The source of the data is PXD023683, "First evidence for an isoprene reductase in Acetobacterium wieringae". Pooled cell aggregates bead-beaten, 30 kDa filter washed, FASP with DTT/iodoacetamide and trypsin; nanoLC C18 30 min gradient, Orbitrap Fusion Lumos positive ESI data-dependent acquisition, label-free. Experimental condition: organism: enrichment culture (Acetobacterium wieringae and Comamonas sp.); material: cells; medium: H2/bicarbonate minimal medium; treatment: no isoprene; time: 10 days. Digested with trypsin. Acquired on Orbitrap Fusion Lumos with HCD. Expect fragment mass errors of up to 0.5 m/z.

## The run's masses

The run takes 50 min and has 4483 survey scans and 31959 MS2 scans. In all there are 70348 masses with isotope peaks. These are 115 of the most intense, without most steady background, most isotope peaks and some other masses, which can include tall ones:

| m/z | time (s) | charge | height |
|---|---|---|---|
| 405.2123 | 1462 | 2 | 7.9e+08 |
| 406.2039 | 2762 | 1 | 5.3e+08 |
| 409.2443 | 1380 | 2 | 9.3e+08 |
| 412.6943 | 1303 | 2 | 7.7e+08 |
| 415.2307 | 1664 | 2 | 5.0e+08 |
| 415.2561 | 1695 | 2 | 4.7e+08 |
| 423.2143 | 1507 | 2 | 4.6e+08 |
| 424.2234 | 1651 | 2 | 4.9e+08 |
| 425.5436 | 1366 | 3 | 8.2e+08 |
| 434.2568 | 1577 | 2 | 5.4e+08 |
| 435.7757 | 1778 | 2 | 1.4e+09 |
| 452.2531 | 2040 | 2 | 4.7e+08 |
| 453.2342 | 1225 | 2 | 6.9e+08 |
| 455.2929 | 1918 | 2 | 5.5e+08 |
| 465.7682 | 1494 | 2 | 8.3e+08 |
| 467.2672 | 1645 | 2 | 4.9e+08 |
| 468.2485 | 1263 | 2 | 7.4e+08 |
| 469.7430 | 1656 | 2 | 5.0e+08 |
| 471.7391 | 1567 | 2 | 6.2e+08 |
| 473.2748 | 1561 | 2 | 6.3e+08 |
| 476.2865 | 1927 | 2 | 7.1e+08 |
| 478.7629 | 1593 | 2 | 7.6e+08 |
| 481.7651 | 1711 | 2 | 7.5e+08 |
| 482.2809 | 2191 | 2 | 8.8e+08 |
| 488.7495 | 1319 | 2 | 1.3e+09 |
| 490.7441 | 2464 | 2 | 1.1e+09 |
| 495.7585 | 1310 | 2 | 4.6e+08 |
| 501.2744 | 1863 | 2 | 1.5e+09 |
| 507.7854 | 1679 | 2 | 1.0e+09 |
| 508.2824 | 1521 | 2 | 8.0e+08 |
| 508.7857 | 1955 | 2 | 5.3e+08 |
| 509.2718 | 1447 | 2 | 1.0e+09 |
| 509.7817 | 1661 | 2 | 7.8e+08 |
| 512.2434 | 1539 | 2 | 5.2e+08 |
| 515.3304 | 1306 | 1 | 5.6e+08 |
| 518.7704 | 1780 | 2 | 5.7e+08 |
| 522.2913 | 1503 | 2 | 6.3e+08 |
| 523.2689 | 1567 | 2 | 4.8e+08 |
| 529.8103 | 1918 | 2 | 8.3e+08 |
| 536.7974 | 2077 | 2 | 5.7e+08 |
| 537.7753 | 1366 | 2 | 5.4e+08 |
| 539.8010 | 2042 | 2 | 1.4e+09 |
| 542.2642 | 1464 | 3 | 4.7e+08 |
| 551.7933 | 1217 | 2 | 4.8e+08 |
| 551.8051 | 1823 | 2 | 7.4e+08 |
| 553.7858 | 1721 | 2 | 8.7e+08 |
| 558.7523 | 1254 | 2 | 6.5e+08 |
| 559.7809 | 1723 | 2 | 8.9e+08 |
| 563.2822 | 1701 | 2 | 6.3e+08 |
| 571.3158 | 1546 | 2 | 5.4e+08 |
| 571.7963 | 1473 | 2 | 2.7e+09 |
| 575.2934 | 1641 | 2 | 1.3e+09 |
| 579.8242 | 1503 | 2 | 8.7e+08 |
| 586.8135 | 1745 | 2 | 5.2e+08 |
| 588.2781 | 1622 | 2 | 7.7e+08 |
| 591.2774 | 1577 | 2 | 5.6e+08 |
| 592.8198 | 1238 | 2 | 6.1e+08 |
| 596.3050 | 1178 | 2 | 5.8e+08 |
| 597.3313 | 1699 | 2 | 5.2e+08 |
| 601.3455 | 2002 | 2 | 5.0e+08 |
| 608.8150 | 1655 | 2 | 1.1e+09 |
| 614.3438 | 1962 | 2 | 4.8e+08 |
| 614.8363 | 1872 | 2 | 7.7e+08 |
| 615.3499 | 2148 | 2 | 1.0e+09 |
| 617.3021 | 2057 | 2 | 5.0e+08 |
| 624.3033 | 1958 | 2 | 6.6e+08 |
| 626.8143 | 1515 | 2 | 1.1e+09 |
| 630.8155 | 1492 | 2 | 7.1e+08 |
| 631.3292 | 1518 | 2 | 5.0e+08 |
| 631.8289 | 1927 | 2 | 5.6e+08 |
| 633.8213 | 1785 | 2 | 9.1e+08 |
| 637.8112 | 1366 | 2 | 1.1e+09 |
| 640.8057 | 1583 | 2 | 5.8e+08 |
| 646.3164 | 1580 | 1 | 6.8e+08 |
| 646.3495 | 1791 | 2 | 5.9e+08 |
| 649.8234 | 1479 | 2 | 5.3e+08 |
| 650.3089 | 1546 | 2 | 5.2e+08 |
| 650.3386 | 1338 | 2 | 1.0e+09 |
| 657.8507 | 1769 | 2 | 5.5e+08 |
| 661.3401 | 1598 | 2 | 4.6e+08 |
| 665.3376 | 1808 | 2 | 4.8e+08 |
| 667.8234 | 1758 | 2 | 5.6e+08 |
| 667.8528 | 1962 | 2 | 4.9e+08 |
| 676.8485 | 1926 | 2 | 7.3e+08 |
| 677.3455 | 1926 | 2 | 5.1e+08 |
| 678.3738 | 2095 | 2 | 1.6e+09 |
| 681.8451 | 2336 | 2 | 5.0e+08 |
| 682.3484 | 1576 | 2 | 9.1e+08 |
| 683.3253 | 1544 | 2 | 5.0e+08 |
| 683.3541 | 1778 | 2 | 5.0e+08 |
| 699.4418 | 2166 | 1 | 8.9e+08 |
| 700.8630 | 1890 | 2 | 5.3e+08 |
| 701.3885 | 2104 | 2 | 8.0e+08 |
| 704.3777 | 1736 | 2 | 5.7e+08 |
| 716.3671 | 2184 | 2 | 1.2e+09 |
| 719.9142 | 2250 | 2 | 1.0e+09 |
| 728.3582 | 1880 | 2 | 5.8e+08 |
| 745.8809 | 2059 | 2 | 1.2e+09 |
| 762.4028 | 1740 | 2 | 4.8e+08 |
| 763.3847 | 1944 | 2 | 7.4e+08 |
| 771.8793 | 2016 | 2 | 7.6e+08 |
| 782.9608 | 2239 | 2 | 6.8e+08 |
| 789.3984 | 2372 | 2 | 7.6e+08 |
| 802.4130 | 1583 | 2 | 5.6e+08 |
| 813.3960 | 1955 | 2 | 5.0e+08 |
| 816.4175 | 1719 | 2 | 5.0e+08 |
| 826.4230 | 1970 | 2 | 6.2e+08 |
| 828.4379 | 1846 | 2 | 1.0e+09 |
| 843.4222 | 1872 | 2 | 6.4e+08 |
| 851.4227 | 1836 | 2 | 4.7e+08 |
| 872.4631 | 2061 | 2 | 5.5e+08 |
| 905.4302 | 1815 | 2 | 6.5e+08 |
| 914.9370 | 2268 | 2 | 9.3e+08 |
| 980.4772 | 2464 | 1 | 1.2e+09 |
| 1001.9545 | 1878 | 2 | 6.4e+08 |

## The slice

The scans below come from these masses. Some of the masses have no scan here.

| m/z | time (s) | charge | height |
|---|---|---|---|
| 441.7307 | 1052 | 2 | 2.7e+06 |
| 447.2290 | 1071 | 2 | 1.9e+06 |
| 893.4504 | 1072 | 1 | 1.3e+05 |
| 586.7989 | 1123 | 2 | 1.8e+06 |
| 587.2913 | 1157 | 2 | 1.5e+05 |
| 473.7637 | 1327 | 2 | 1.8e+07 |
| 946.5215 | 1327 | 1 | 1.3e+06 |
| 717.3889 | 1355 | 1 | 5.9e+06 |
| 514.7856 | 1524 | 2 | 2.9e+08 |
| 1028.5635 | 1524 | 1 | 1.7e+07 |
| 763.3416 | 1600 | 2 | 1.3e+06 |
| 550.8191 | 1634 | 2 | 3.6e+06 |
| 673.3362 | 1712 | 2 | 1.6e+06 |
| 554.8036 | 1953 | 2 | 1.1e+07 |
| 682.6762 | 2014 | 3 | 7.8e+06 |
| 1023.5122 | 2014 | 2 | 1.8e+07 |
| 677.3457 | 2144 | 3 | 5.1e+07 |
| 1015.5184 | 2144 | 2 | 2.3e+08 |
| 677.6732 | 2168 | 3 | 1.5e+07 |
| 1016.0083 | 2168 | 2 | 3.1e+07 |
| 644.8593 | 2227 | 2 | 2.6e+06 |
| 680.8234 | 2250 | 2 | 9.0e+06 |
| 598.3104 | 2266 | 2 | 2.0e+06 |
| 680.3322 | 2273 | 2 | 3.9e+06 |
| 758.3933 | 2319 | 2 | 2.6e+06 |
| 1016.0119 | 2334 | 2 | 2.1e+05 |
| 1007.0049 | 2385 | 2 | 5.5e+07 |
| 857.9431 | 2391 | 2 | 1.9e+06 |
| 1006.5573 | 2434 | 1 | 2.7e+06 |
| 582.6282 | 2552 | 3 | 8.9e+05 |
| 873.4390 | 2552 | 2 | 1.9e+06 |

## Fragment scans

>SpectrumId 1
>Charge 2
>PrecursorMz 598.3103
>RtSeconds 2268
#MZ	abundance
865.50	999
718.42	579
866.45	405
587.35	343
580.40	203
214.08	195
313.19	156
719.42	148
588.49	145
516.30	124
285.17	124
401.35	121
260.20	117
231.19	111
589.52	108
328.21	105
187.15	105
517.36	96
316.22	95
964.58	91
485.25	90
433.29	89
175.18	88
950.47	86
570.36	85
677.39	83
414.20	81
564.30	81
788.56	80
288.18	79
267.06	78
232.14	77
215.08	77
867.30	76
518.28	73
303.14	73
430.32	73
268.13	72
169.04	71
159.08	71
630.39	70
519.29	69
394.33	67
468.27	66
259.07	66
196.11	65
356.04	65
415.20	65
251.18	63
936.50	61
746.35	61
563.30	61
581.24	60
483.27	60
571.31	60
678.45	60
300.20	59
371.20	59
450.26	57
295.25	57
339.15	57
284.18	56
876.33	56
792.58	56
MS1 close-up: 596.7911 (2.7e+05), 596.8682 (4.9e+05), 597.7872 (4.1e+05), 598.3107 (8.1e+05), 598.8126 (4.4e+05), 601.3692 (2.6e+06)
Peptide: GSSVFMADLIR
P(correct): 99%
Fragment matches: 865.50 y7; 718.42 y6; 866.45 y7 iso1; 587.35 y5; 214.08 b3-H2O; 313.19 b4-H2O; 719.42 y6 iso1; 588.49 y5 iso1; 516.30 y4; 285.17 y5-H2O²⁺; 401.35 y3; 964.58 y8; 433.29 y7²⁺; 175.18 y1; 288.18 y2; 232.14 b3; 303.14 a4; 450.26 a5

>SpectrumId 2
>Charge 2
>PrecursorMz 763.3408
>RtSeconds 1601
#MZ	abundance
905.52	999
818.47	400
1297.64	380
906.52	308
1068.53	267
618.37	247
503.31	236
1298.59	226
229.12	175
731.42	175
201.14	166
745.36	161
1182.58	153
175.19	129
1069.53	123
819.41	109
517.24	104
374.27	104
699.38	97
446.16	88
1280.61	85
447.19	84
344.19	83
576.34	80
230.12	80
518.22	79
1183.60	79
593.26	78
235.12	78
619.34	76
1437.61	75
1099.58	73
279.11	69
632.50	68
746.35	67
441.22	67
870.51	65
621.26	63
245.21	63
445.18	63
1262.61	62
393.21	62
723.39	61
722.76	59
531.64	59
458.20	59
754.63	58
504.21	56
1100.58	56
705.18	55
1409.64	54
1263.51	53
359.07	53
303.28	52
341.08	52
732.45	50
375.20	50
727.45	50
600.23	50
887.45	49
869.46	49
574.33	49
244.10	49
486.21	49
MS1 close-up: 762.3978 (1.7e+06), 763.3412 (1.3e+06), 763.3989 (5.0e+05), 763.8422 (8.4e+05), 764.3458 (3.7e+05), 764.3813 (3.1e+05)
Peptide: VEDNYSSLDEAQR
P(correct): 99%
Fragment matches: 905.52 y8; 818.47 y7; 1297.64 y11; 906.52 y8 iso1; 1068.53 y9; 618.37 y5; 503.31 y4; 1298.59 y11 iso1; 229.12 b2; 731.42 y6; 201.14 a2; 1182.58 y10; 175.19 y1; 1069.53 y9 iso1; 819.41 y7 iso1; 374.27 y3; 1280.61 y11-NH3; 344.19 b3; 1183.60 y10 iso1; 593.26 a5; 619.34 y5 iso1; 441.22 b4-NH3; 621.26 b5; 458.20 b4; 504.21 y4 iso1; 1409.64 y12-NH3; 303.28 y2; 732.45 y6 iso1; 600.23 y5-H2O; 887.45 y8-H2O; 486.21 y4-NH3

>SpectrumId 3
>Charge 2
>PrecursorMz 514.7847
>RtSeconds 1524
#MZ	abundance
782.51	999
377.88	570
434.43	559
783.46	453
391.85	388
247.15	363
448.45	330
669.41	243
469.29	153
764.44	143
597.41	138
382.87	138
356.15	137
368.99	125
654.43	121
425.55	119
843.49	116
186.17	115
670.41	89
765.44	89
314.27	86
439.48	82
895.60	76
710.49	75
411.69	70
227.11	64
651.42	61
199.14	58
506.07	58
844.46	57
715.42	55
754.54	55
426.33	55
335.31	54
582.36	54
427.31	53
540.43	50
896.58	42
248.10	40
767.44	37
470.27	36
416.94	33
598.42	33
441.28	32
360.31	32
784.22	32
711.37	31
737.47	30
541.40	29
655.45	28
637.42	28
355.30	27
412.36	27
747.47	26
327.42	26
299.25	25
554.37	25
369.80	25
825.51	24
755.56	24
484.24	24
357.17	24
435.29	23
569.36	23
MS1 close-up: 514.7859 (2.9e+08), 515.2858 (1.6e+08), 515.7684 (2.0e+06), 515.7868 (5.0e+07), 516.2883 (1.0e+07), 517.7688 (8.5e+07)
Peptide: GKKPEEILD
P(correct): 99%
Fragment matches: 782.51 b7; 783.46 b7 iso1; 391.85 b7²⁺; 247.15 y2; 448.45 b8²⁺; 669.41 b6; 764.44 b7-H2O; 843.49 y7; 186.17 b2; 670.41 b6 iso1; 314.27 b3; 895.60 b8; 651.42 b6-H2O; 844.46 y7 iso1; 715.42 y6; 754.54 a7; 540.43 b5; 896.58 b8 iso1; 360.31 y3; 825.51 y7-H2O

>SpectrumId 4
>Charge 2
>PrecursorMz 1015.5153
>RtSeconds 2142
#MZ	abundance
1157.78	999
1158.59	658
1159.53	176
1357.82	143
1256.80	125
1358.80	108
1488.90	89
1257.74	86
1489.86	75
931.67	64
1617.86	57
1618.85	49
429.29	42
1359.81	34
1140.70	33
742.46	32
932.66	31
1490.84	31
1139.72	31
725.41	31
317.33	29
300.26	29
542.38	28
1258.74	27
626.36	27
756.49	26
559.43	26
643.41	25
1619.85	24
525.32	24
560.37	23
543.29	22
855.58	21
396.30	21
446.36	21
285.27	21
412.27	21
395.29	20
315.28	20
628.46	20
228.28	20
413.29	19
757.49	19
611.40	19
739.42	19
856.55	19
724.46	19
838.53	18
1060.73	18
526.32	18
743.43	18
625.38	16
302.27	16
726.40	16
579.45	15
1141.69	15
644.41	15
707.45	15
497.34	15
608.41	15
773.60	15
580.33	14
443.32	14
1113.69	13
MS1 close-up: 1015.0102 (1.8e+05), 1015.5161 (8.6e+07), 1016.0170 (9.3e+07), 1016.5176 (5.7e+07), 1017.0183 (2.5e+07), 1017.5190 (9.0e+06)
Peptide: INGQEMTVPEGTTILEAAR
P(correct): 99%
Fragment matches: 1157.78 y11; 1158.59 y11 iso1; 1357.82 y13; 1256.80 y12; 1488.90 y14; 1257.74 b12; 1489.86 y14 iso1; 931.67 y9; 1617.86 y15; 1618.85 y15 iso1; 429.29 y4-NH3; 1140.70 y11-NH3; 932.66 y9 iso1; 317.33 y3; 300.26 y3-NH3; 1258.74 b12 iso1; 756.49 b7-H2O; 559.43 y5; 525.32 b5-NH3; 855.58 b8-H2O; 396.30 b4-NH3; 446.36 y4; 285.27 b3; 395.29 b4-H2O; 1141.69 y11-NH3 iso1; 773.60 y7

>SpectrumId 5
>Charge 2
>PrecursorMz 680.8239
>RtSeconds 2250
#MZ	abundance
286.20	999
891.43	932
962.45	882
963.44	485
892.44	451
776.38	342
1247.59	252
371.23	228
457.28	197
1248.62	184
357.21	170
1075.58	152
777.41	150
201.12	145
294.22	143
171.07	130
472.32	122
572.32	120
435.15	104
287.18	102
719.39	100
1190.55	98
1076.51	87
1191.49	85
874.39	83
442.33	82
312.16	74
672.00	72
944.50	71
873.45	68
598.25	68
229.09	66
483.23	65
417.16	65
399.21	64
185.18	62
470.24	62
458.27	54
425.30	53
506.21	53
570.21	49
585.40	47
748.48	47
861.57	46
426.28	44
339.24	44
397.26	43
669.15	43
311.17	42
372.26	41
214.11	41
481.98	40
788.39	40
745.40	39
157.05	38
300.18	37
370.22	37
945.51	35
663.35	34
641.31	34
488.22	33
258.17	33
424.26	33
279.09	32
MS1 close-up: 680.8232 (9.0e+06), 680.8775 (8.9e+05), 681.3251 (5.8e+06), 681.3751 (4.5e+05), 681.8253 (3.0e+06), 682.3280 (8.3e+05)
Peptide: LGDLAN[Deamidated]GFDYFK
P(correct): 98%
Fragment matches: 286.20 b3; 891.43 y7; 962.45 y8; 963.44 y8 iso1; 892.44 y7 iso1; 776.38 y6; 1247.59 y11; 371.23 a4; 457.28 y3; 1248.62 y11 iso1; 1075.58 y9; 777.41 y6 iso1; 294.22 y2; 171.07 b2; 572.32 y4; 719.39 y5; 1190.55 y10; 1076.51 y9 iso1; 1191.49 y10 iso1; 874.39 y7-NH3; 442.33 a5; 672.00 prec-H2O²⁺; 944.50 y8-H2O; 873.45 y7-H2O; 399.21 b4; 470.24 b5; 458.27 y3 iso1; 585.40 b6; 481.98 y8²⁺; 258.17 a3

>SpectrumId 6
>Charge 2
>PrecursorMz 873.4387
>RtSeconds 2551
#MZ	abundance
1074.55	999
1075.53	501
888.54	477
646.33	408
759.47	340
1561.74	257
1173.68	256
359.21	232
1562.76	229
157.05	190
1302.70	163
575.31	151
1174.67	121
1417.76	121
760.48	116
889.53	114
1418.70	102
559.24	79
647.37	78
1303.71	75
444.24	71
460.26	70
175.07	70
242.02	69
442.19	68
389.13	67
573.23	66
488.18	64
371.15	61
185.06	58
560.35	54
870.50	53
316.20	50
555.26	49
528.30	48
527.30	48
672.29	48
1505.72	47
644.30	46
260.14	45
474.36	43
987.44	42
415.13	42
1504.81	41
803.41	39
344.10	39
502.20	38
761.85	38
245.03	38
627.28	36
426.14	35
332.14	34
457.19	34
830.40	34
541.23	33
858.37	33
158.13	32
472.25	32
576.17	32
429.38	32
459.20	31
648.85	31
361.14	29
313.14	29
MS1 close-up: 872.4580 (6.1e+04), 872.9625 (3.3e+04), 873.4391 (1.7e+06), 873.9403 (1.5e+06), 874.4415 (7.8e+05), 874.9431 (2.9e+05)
Peptide: AIGSDEVWEIATDALR
P(correct): 99%
Fragment matches: 1074.55 y9; 1075.53 y9 iso1; 888.54 y8; 646.33 y6; 759.47 y7; 1561.74 y14; 1173.68 y10; 359.21 y3; 1562.76 y14 iso1; 157.05 a2 or y1-H2O; 1302.70 y11; 575.31 y5; 1174.67 y10 iso1; 1417.76 y12; 760.48 y7 iso1; 889.53 y8 iso1; 1418.70 y12 iso1; 647.37 y6 iso1; 1303.71 y11 iso1; 444.24 b5; 175.07 y1; 242.02 b3; 573.23 b6; 185.06 b2; 870.50 y8-H2O; 555.26 b6-H2O; 672.29 b7; 1505.72 y13 iso1; 644.30 a7; 474.36 y4; 987.44 b9; 1504.81 y13; 426.14 b5-H2O; 457.19 y4-NH3; 830.40 a8; 858.37 b8; 576.17 y5 iso1

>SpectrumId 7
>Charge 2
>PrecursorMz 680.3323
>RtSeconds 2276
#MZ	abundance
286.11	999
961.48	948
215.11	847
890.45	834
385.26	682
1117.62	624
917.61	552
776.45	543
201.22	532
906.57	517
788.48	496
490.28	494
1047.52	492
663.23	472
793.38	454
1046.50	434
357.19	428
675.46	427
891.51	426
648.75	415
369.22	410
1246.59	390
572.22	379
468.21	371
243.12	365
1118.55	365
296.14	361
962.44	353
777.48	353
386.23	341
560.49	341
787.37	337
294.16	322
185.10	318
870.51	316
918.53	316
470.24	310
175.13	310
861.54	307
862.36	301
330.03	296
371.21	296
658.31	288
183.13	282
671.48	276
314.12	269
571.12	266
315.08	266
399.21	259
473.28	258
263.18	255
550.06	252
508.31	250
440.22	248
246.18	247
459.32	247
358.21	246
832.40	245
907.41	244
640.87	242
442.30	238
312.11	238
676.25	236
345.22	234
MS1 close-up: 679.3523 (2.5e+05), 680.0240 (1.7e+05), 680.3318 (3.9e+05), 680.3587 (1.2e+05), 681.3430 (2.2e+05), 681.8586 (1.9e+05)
Against scan 5, this peptide measures about 0.98 Da lighter. The peaks in common include scan 5's b3, b4, b5, y2, y4 and y6.
Peptide: LGDLANGFDYFK
P(correct): 99%
Fragment matches: 286.11 b3; 961.48 y8; 890.45 y7; 776.45 y6; 788.48 b8; 891.51 y7 iso1; 1246.59 y11; 572.22 y4; 962.44 y8 iso1; 777.48 y6 iso1; 294.16 y2; 470.24 b5; 371.21 a4; 671.48 prec-H2O²⁺; 399.21 b4; 440.22 y3-NH3; 442.30 a5

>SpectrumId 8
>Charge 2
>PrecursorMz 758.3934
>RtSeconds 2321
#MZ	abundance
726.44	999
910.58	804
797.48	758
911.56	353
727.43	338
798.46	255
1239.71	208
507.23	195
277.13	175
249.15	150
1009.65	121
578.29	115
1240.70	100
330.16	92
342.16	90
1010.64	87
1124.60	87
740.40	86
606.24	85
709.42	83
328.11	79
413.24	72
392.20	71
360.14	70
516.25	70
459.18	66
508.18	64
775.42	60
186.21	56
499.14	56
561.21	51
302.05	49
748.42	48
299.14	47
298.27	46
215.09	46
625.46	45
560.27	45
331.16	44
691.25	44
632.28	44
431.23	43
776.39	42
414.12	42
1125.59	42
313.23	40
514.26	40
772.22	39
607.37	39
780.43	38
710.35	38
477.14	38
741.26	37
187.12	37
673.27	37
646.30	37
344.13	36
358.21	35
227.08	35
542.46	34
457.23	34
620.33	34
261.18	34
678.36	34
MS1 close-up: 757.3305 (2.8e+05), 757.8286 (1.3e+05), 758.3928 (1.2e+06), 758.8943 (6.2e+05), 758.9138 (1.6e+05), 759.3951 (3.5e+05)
Peptide: FEDDVLAPLNNLR
P(correct): 99%
Fragment matches: 726.44 y6; 910.58 y8; 797.48 y7; 911.56 y8 iso1; 727.43 y6 iso1; 798.46 y7 iso1; 1239.71 y11; 507.23 b4; 277.13 b2; 249.15 a2; 1009.65 y9; 578.29 a5; 1240.70 y11 iso1; 1010.64 y9 iso1; 1124.60 y10; 606.24 b5; 709.42 y6-NH3; 392.20 b3; 516.25 y4; 508.18 b4 iso1; 1125.59 y10 iso1; 607.37 b5 iso1; 780.43 y7-NH3; 710.35 y6-NH3 iso1; 620.33 y11²⁺

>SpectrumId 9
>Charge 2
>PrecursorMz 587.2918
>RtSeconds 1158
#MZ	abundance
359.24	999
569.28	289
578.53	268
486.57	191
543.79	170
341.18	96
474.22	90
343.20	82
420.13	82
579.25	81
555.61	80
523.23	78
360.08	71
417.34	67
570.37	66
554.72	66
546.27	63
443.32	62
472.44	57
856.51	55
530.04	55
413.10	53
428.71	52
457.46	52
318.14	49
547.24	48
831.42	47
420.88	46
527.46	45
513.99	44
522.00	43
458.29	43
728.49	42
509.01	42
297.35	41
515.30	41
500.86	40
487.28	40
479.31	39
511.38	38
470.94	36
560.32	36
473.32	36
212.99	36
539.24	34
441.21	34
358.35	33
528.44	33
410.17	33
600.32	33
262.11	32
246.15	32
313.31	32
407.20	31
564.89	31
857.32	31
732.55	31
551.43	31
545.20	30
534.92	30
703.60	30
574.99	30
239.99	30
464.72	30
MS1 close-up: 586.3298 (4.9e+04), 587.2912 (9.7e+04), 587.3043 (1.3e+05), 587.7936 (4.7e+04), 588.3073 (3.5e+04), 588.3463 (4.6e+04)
Peptide: SN[Deamidated]DQKQEPVK
P(correct): 98%
Fragment matches: 578.53 prec-H2O²⁺; 486.57 y8²⁺; 543.79 y9²⁺; 343.20 y3; 579.25 prec-NH3²⁺; 472.44 y4; 856.51 y7; 318.14 b3; 831.42 b7; 728.49 y6; 600.32 y5; 246.15 y2; 857.32 y7 iso1

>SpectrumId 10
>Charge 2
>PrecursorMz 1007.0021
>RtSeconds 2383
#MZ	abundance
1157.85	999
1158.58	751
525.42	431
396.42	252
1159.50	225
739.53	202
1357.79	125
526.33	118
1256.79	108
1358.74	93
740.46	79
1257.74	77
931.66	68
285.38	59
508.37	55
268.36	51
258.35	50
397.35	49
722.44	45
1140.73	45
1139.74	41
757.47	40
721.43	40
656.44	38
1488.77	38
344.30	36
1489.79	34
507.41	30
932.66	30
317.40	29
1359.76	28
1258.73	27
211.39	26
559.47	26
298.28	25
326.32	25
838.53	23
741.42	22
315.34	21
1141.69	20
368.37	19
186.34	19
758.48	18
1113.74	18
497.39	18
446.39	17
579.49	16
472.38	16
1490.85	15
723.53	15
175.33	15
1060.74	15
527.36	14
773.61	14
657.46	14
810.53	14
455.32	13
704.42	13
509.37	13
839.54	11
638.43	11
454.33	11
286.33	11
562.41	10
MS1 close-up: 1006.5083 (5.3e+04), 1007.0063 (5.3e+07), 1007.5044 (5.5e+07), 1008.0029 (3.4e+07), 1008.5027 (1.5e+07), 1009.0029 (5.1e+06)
Relative to scan 4, the neutral mass is about 17.03 Da lighter. Recurring here: that scan's y4, y5, y7, y9, y11, y12, y13 and y14. Shifted by that mass: that scan's b3 to 268.36.
Peptide: IN[Ammonia-loss]GQEMTVPEGTTILEAAR
P(correct): 70%
Fragment matches: 1157.85 y11; 525.42 b5; 396.42 b4; 739.53 b7-H2O; 1357.79 y13; 526.33 b5 iso1; 1256.79 y12; 1358.74 y13 iso1; 1257.74 y12 iso1; 931.66 y9; 508.37 b5-NH3; 268.36 b3; 397.35 b4 iso1; 1140.73 y11-NH3; 757.47 b7; 656.44 b6; 1488.77 y14; 1489.79 y14 iso1; 507.41 b5-H2O; 932.66 y9 iso1; 317.40 y3; 211.39 b2; 559.47 y5; 838.53 b8-H2O; 1141.69 y11-NH3 iso1; 758.48 b7 iso1; 446.39 y4; 175.33 y1; 773.61 y7; 657.46 b6 iso1; 509.37 b5-NH3 iso1

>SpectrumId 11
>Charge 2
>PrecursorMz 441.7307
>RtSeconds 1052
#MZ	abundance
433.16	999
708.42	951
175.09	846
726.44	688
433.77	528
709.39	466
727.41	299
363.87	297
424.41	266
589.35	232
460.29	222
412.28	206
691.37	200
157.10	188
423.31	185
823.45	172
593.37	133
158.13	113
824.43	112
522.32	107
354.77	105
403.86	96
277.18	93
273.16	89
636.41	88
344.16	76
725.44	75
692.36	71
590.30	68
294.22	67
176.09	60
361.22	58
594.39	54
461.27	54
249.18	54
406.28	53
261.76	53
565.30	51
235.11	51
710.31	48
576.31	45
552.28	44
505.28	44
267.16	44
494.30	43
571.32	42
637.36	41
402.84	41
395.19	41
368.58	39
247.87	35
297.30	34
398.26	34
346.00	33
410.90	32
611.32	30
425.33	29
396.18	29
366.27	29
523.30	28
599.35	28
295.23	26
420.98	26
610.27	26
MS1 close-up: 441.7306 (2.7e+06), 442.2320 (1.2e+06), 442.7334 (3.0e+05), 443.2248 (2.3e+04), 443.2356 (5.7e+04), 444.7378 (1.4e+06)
Peptide: RHEVADR
P(correct): 99%
Fragment matches: 433.16 prec-H2O²⁺; 708.42 b6; 175.09 y1; 726.44 y6; 709.39 b6 iso1; 727.41 y6 iso1; 363.87 y6²⁺; 589.35 y5; 460.29 y4; 691.37 b6-NH3; 157.10 y1-H2O; 423.31 b3; 593.37 b5; 522.32 b4; 354.77 b6²⁺ or y6-H2O²⁺; 277.18 b2-NH3; 273.16 y2-NH3; 344.16 y3-NH3; 692.36 b6-NH3 iso1; 590.30 y5 iso1; 294.22 b2; 361.22 y3; 594.39 b5 iso1; 461.27 y4 iso1; 406.28 b3-NH3; 576.31 b5-NH3; 505.28 b4-NH3; 494.30 a4; 571.32 y5-H2O; 395.19 a3; 523.30 b4 iso1

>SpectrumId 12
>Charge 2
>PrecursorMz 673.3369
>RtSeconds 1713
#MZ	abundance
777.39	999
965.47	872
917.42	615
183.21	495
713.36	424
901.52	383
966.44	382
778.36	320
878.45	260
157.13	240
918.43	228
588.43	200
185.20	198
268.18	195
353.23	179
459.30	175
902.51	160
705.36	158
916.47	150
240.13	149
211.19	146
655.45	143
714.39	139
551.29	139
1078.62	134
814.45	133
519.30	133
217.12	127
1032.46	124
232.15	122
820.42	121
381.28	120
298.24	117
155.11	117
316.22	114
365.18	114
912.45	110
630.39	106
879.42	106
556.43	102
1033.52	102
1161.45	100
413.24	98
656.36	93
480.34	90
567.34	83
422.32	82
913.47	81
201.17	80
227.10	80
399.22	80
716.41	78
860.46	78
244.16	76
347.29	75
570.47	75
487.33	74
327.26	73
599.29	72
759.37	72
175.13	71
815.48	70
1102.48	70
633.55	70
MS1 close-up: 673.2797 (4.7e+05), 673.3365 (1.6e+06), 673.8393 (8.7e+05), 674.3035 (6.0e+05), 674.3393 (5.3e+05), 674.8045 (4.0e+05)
Peptide: IGPISTPEADM[Oxidation]AK
P(correct): 99%
Fragment matches: 777.39 y7; 965.47 y9; 966.44 y9 iso1; 778.36 y7 iso1; 878.45 y8; 588.43 y11²⁺; 268.18 b3; 353.23 a4; 240.13 a3; 551.29 y5; 1078.62 y10; 381.28 b4; 365.18 y3; 879.42 y8 iso1; 480.34 y4; 201.17 y2-NH3; 860.46 y8-H2O; 347.29 y3-H2O; 759.37 y7-H2O

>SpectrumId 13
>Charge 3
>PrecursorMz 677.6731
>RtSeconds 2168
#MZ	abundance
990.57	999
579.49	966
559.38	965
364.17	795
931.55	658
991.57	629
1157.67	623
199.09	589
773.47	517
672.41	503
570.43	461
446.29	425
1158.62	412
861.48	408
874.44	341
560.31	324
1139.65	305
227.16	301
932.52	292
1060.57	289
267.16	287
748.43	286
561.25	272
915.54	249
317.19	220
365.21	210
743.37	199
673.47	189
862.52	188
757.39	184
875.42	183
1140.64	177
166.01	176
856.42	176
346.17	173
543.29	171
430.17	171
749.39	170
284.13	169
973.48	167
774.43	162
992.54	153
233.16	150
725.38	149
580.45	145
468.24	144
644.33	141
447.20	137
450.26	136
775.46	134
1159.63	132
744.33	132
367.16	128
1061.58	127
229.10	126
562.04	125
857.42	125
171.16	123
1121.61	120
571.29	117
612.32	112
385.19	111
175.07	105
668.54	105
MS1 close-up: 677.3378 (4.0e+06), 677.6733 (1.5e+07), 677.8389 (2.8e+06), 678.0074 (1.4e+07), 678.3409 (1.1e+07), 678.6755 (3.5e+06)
Compared with scan 4, the neutral mass is about 0.98 Da heavier. The peaks in common include that scan's y3, y4, y5, y7, y9 and y11.
Peptide: IN[Deamidated]GQEMTVPEGTTILEAAR
P(correct): 95%
Fragment matches: 579.49 y11²⁺ or b11²⁺; 559.38 y5; 931.55 y9; 1157.67 y11; 773.47 y7; 672.41 y6; 570.43 b11-H2O²⁺ or y11-H2O²⁺; 446.29 y4; 1158.62 y11 iso1; 874.44 b8 or y8; 560.31 y5 iso1; 932.52 y9 iso1; 1060.57 y10; 317.19 y3; 673.47 y6 iso1; 757.39 b7-H2O; 856.42 b8-H2O or y8-H2O; 543.29 b5; 774.43 y7 iso1; 447.20 y4 iso1; 1061.58 y10 iso1; 229.10 b2; 175.07 y1

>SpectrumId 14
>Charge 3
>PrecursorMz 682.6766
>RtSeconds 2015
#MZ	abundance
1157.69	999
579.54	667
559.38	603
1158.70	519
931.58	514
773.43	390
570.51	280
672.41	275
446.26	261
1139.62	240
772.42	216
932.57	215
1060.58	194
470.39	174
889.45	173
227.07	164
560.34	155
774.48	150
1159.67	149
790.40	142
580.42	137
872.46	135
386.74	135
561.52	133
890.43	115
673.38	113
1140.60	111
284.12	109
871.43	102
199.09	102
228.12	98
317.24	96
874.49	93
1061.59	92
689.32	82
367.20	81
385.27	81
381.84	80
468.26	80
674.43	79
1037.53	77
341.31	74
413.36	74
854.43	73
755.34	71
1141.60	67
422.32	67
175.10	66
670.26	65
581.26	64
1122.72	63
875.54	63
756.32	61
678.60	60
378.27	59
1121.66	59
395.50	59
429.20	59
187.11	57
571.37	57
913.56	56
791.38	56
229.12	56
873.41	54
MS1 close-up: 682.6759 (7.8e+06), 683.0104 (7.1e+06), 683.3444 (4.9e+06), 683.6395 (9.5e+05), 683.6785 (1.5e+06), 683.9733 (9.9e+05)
Compared with scan 4, the neutral mass is about 15.99 Da heavier. Recurring here: scan 4's y3, y4, y5, y7, y9 and y11.
Peptide: INGQEM[Oxidation]TVPEGTTILEAAR
P(correct): 99%
Fragment matches: 1157.69 y11; 579.54 y11²⁺; 559.38 y5; 1158.70 y11 iso1; 931.58 y9; 773.43 y7; 570.51 y11-H2O²⁺; 672.41 y6; 446.26 y4; 1139.62 y11-H2O; 772.42 b7-H2O; 932.57 y9 iso1; 1060.58 y10; 889.45 b8; 560.34 y5 iso1; 774.48 y7 iso1; 790.40 b7; 872.46 b8-NH3 or y16-H2O²⁺; 890.43 b8 iso1; 673.38 y6 iso1; 1140.60 y11-H2O iso1; 871.43 b8-H2O; 317.24 y3; 874.49 y8; 1061.59 y10 iso1; 689.32 b6; 385.27 a4; 413.36 b4; 175.10 y1; 875.54 y8 iso1; 429.20 y4-NH3; 913.56 y9-H2O; 791.38 b7 iso1

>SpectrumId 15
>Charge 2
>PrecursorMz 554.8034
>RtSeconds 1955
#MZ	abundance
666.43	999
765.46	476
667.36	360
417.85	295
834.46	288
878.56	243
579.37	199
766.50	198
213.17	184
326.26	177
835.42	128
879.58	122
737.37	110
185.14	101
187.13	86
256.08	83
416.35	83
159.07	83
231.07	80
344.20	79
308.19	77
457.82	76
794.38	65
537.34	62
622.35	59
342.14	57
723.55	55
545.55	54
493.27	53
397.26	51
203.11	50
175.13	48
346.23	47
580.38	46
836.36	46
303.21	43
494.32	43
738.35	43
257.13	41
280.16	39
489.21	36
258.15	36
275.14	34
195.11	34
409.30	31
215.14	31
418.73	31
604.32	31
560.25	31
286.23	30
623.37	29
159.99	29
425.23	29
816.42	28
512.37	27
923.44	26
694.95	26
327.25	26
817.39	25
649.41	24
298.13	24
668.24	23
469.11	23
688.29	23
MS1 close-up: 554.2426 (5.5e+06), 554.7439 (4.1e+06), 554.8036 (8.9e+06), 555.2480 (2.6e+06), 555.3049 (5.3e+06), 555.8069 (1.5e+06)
Peptide: ETLVSYIQR
P(correct): 99%
Fragment matches: 666.43 y5; 765.46 y6; 667.36 y5 iso1; 878.56 y7; 579.37 y4; 766.50 y6 iso1; 213.17 b2-H2O; 326.26 b3-H2O; 879.58 y7 iso1; 416.35 y3; 231.07 b2; 344.20 b3; 203.11 a2; 175.13 y1; 580.38 y4 iso1; 303.21 y2; 286.23 y2-NH3; 425.23 b4-H2O; 512.37 b5-H2O; 649.41 y5-NH3

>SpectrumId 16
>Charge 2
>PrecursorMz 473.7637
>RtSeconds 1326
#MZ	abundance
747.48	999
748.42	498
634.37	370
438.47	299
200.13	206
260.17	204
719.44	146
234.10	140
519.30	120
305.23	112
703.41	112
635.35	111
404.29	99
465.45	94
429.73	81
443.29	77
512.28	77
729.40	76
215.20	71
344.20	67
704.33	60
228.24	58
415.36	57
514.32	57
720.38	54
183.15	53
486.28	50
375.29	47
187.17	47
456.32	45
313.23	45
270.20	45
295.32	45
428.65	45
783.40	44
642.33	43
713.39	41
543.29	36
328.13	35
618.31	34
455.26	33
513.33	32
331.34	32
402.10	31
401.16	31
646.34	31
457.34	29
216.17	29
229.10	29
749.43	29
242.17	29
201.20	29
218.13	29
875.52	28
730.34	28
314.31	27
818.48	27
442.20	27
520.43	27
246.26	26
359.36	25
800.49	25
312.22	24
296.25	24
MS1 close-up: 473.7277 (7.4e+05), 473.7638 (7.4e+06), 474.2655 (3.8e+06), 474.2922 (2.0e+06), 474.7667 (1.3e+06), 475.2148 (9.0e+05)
Peptide: AKLDDVASK
P(correct): 99%
Fragment matches: 747.48 y7; 748.42 y7 iso1; 634.37 y6; 438.47 y8²⁺; 200.13 b2; 260.17 y5²⁺; 234.10 y2; 519.30 y5; 305.23 y3; 635.35 y6 iso1; 404.29 y4; 729.40 y7-H2O; 183.15 b2-NH3; 313.23 b3; 295.32 b3-H2O; 783.40 b8-NH3; 642.33 b6; 713.39 b7; 543.29 b5; 875.52 y8; 520.43 y5 iso1; 800.49 b8

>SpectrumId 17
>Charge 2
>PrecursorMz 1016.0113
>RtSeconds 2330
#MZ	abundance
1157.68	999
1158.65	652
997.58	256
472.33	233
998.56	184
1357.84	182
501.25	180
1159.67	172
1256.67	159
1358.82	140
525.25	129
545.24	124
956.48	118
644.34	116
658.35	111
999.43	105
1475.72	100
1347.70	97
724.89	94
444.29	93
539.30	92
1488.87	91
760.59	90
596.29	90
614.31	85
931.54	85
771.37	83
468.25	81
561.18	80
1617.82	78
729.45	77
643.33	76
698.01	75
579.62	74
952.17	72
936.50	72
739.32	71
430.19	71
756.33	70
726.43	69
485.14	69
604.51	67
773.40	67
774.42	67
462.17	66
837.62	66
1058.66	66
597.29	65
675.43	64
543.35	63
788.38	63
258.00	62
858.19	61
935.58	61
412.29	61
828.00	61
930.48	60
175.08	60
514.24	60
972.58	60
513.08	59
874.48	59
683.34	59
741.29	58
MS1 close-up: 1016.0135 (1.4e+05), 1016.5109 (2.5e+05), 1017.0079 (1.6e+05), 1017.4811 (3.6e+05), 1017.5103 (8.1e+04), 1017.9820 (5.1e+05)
Same neutral mass as scan 13, in a different charge state, but 3 min later. Shared peaks include that scan's b5, y1, y7, y9 and y11.
Peptide: IN[Deamidated]GQEMTVPEGTTILEAAR
P(correct): 65%
Other contenders: INGQEMTVPEGTTILEAAR via the M+1 peak, 35%
Fragment matches for the first candidate: 1157.68 y11; 1158.65 y11 iso1; 1357.84 y13; 1256.67 y12; 1358.82 y13 iso1; 525.25 b5-H2O; 1488.87 y14; 931.54 y9; 1617.82 y15; 579.62 y11²⁺; 773.40 y7; 543.35 b5; 175.08 y1; 874.48 b8

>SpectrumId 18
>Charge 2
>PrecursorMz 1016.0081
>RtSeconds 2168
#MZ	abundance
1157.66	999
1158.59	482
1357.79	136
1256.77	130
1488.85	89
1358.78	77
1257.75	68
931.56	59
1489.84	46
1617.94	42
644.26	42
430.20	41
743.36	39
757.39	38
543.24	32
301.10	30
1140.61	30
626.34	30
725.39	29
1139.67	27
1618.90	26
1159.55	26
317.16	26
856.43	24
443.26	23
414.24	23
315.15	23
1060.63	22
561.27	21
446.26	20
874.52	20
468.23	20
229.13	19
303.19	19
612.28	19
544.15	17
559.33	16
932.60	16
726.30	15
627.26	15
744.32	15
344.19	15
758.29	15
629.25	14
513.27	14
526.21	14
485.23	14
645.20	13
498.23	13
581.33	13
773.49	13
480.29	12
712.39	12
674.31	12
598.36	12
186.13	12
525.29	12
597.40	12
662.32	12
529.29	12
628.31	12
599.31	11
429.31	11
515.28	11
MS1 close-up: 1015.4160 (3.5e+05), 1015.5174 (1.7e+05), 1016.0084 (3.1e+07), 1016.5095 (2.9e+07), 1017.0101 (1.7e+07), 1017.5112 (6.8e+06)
Same neutral mass as scan 13, in a different charge state and at about the same time. The peaks in common include scan 13's b5, y3, y4, y5, y7, y9, y10 and y11.
Peptide: IN[Deamidated]GQEMTVPEGTTILEAAR
P(correct): 95%
Fragment matches: 1157.66 y11; 1158.59 y11 iso1; 1357.79 y13; 1256.77 y12; 1488.85 y14; 1358.78 y13 iso1; 1257.75 y12 iso1; 931.56 y9; 1489.84 y14 iso1; 1617.94 y15; 757.39 b7-H2O; 543.24 b5; 1618.90 y15 iso1; 317.16 y3; 856.43 b8-H2O; 414.24 b4; 1060.63 y10; 446.26 y4; 559.33 y5; 932.60 y9 iso1; 773.49 y7

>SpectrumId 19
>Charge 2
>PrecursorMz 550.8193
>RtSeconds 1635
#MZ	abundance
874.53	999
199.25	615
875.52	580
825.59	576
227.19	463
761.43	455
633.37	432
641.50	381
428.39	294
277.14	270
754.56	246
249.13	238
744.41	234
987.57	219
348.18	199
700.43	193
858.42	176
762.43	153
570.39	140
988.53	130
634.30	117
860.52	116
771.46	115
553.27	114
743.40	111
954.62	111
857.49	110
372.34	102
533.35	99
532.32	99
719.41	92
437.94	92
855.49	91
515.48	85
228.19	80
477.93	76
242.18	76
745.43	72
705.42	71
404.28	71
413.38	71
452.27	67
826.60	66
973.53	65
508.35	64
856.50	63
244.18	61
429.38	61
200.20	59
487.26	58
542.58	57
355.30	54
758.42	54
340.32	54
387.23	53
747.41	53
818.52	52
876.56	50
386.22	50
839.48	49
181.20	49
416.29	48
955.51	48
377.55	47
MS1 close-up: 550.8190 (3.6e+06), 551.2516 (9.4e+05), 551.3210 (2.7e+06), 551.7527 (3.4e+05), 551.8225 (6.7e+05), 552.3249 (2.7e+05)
Peptide: ILLQTQQEK
P(correct): 99%
Fragment matches: 874.53 y7; 199.25 a2; 875.52 y7 iso1; 825.59 b7; 227.19 b2; 761.43 y6; 633.37 y5; 744.41 y6-NH3; 987.57 y8; 762.43 y6 iso1; 988.53 y8 iso1; 634.30 y5 iso1; 743.40 y6-H2O; 954.62 b8; 857.49 y7-NH3; 372.34 y6-H2O²⁺; 532.32 y4; 437.94 y7²⁺; 745.43 y6-NH3 iso1; 404.28 y3; 826.60 b7 iso1; 340.32 b3; 387.23 y3-NH3; 386.22 y3-H2O; 955.51 b8 iso1

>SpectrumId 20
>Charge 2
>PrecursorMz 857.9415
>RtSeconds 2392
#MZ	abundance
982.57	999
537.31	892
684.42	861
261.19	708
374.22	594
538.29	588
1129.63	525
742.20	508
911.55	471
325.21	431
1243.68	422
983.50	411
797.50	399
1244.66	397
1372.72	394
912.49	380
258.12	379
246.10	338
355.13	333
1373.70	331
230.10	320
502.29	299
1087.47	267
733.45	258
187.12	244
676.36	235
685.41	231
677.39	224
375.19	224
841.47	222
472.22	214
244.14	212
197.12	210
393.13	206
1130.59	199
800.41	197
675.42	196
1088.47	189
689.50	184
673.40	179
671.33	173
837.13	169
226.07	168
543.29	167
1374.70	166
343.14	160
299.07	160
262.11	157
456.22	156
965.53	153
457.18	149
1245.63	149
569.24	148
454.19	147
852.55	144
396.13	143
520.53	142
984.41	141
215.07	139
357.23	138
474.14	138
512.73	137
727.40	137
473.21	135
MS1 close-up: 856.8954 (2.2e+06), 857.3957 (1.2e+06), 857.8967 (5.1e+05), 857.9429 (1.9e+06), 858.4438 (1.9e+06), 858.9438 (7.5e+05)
Peptide: LTQENFANLFYLNK
P(correct): 99%
Fragment matches: 982.57 y8; 537.31 y4; 684.42 y5; 261.19 y2; 374.22 y3; 1129.63 y9; 911.55 y7; 325.21 b3-H2O; 1243.68 y10; 983.50 y8 iso1; 797.50 y6; 1244.66 y10 iso1; 1372.72 y11; 1373.70 y11 iso1; 733.45 b6; 187.12 a2; 685.41 y5 iso1; 472.22 b4; 244.14 y2-NH3; 197.12 b2-H2O; 1130.59 y9 iso1; 343.14 b3; 456.22 y7²⁺; 965.53 y8-NH3; 569.24 b5-NH3; 454.19 b4-H2O; 215.07 b2; 357.23 y3-NH3

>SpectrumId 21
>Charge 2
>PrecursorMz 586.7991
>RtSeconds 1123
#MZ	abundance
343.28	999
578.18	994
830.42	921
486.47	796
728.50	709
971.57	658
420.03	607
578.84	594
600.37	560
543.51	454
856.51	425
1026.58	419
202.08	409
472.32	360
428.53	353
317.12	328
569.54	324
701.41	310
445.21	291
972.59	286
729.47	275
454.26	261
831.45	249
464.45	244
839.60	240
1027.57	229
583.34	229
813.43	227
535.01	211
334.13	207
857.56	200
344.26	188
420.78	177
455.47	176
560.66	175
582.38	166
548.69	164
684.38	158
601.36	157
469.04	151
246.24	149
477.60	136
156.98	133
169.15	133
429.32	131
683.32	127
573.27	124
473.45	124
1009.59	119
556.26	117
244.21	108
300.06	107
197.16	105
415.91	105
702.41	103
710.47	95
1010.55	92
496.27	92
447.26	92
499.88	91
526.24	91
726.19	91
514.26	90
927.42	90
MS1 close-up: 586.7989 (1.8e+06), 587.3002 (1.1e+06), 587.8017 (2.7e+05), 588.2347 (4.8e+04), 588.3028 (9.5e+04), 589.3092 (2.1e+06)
Relative to scan 9, the neutral mass is about 0.99 Da lighter. The peaks in common include scan 9's y2, y3, y4, y5, y6, y7, y8²⁺ and y9²⁺.
Peptide: SNDQKQEPVK
P(correct): 99%
Fragment matches: 343.28 y3; 578.18 prec-H2O²⁺; 830.42 b7; 486.47 y8²⁺; 728.50 y6; 971.57 y8; 600.37 y5; 543.51 y9²⁺; 856.51 y7; 1026.58 b9; 202.08 b2; 472.32 y4; 317.12 b3; 701.41 b6; 445.21 b4; 972.59 y8 iso1; 729.47 y6 iso1; 454.26 y4-H2O; 831.45 b7 iso1; 464.45 b8²⁺; 1027.57 b9 iso1; 583.34 y5-NH3; 813.43 b7-NH3; 857.56 y7 iso1; 582.38 y5-H2O; 684.38 b6-NH3; 601.36 y5 iso1; 246.24 y2; 683.32 b6-H2O; 573.27 b5; 473.45 y4 iso1; 1009.59 b9-NH3; 556.26 b5-NH3; 300.06 b3-NH3; 415.91 b7²⁺; 702.41 b6 iso1; 710.47 y6-H2O; 1010.55 b9-NH3 iso1; 927.42 b8

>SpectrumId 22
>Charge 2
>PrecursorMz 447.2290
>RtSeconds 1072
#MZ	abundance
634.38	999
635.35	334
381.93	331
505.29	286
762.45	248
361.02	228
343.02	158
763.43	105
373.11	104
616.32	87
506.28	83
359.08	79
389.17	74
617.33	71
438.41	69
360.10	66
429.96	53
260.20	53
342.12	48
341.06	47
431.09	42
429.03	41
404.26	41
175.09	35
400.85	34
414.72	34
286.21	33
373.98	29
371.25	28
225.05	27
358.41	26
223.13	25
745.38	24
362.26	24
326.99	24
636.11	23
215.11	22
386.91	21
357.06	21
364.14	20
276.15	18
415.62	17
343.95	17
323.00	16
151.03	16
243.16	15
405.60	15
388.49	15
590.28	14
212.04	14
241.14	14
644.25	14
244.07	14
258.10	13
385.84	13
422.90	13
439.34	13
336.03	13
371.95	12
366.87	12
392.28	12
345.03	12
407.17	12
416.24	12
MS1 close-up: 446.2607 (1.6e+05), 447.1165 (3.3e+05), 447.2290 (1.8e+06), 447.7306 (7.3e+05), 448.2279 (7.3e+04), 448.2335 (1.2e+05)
Peptide: MKETQTR
P(correct): 99%
Fragment matches: 634.38 y5; 635.35 y5 iso1; 381.93 y6²⁺; 505.29 y4; 762.45 y6; 763.43 y6 iso1; 616.32 y5-H2O; 506.28 y4 iso1; 389.17 b3; 260.20 b2; 404.26 y3; 175.09 y1; 371.25 b3-H2O; 745.38 y6-NH3

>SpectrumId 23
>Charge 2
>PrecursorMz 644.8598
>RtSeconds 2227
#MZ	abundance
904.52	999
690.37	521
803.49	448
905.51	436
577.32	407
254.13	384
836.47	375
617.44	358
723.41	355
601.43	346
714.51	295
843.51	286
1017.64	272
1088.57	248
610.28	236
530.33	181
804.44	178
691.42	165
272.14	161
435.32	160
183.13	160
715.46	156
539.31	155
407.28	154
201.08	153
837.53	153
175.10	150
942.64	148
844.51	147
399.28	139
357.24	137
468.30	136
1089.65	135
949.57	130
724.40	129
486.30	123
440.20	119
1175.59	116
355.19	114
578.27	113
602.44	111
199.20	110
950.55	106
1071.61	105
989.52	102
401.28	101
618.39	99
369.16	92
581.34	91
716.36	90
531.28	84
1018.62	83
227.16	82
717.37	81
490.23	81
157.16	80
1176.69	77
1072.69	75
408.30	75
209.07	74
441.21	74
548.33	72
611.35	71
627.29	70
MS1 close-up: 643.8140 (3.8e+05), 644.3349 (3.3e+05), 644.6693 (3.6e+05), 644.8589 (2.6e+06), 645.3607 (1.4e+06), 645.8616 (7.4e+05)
Peptide: LSAITLISEADR
P(correct): 99%
Fragment matches: 904.52 y8; 690.37 y6; 803.49 y7; 905.51 y8 iso1; 577.32 y5; 254.13 b3-H2O; 1017.64 y9; 1088.57 y10; 804.44 y7 iso1; 691.42 y6 iso1; 272.14 b3 or y2-H2O; 183.13 b2-H2O; 201.08 b2; 175.10 y1; 357.24 a4; 468.30 b5-H2O; 1089.65 y10 iso1; 486.30 b5; 1175.59 y11; 578.27 y5 iso1; 1071.61 y10-NH3; 581.34 b6-H2O; 1018.62 y9 iso1; 490.23 y4; 157.16 y1-H2O; 1176.69 y11 iso1; 1072.69 y10-NH3 iso1

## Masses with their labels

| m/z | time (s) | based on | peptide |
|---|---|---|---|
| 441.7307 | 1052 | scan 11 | RHEVADR |
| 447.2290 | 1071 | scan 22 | MKETQTR |
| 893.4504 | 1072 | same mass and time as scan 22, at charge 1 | MKETQTR |
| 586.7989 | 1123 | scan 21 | SNDQKQEPVK |
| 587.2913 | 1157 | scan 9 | SN[Deamidated]DQKQEPVK |
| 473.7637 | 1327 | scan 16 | AKLDDVASK |
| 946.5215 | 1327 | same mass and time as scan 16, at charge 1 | AKLDDVASK |
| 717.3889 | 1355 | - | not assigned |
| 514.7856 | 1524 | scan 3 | GKKPEEILD |
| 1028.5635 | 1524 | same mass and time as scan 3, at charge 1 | GKKPEEILD |
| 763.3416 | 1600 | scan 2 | VEDNYSSLDEAQR |
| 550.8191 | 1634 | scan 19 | ILLQTQQEK |
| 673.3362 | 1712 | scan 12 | IGPISTPEADM[Oxidation]AK |
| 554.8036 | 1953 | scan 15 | ETLVSYIQR |
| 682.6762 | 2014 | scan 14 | INGQEM[Oxidation]TVPEGTTILEAAR |
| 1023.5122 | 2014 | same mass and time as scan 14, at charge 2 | INGQEM[Oxidation]TVPEGTTILEAAR |
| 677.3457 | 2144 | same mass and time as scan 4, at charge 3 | INGQEMTVPEGTTILEAAR |
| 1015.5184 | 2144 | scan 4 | INGQEMTVPEGTTILEAAR |
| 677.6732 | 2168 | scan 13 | IN[Deamidated]GQEMTVPEGTTILEAAR |
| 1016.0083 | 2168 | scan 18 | IN[Deamidated]GQEMTVPEGTTILEAAR |
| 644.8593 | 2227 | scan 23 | LSAITLISEADR |
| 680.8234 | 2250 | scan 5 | LGDLAN[Deamidated]GFDYFK |
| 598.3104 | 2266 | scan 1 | GSSVFMADLIR |
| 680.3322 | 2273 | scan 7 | LGDLANGFDYFK |
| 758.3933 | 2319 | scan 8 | FEDDVLAPLNNLR |
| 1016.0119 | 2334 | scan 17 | IN[Deamidated]GQEMTVPEGTTILEAAR (modification uncertain) |
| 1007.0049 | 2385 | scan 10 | IN[Ammonia-loss]GQEMTVPEGTTILEAAR (uncertain) |
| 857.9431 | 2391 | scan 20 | LTQENFANLFYLNK |
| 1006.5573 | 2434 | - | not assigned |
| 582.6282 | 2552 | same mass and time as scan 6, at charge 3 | AIGSDEVWEIATDALR |
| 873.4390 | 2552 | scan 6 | AIGSDEVWEIATDALR |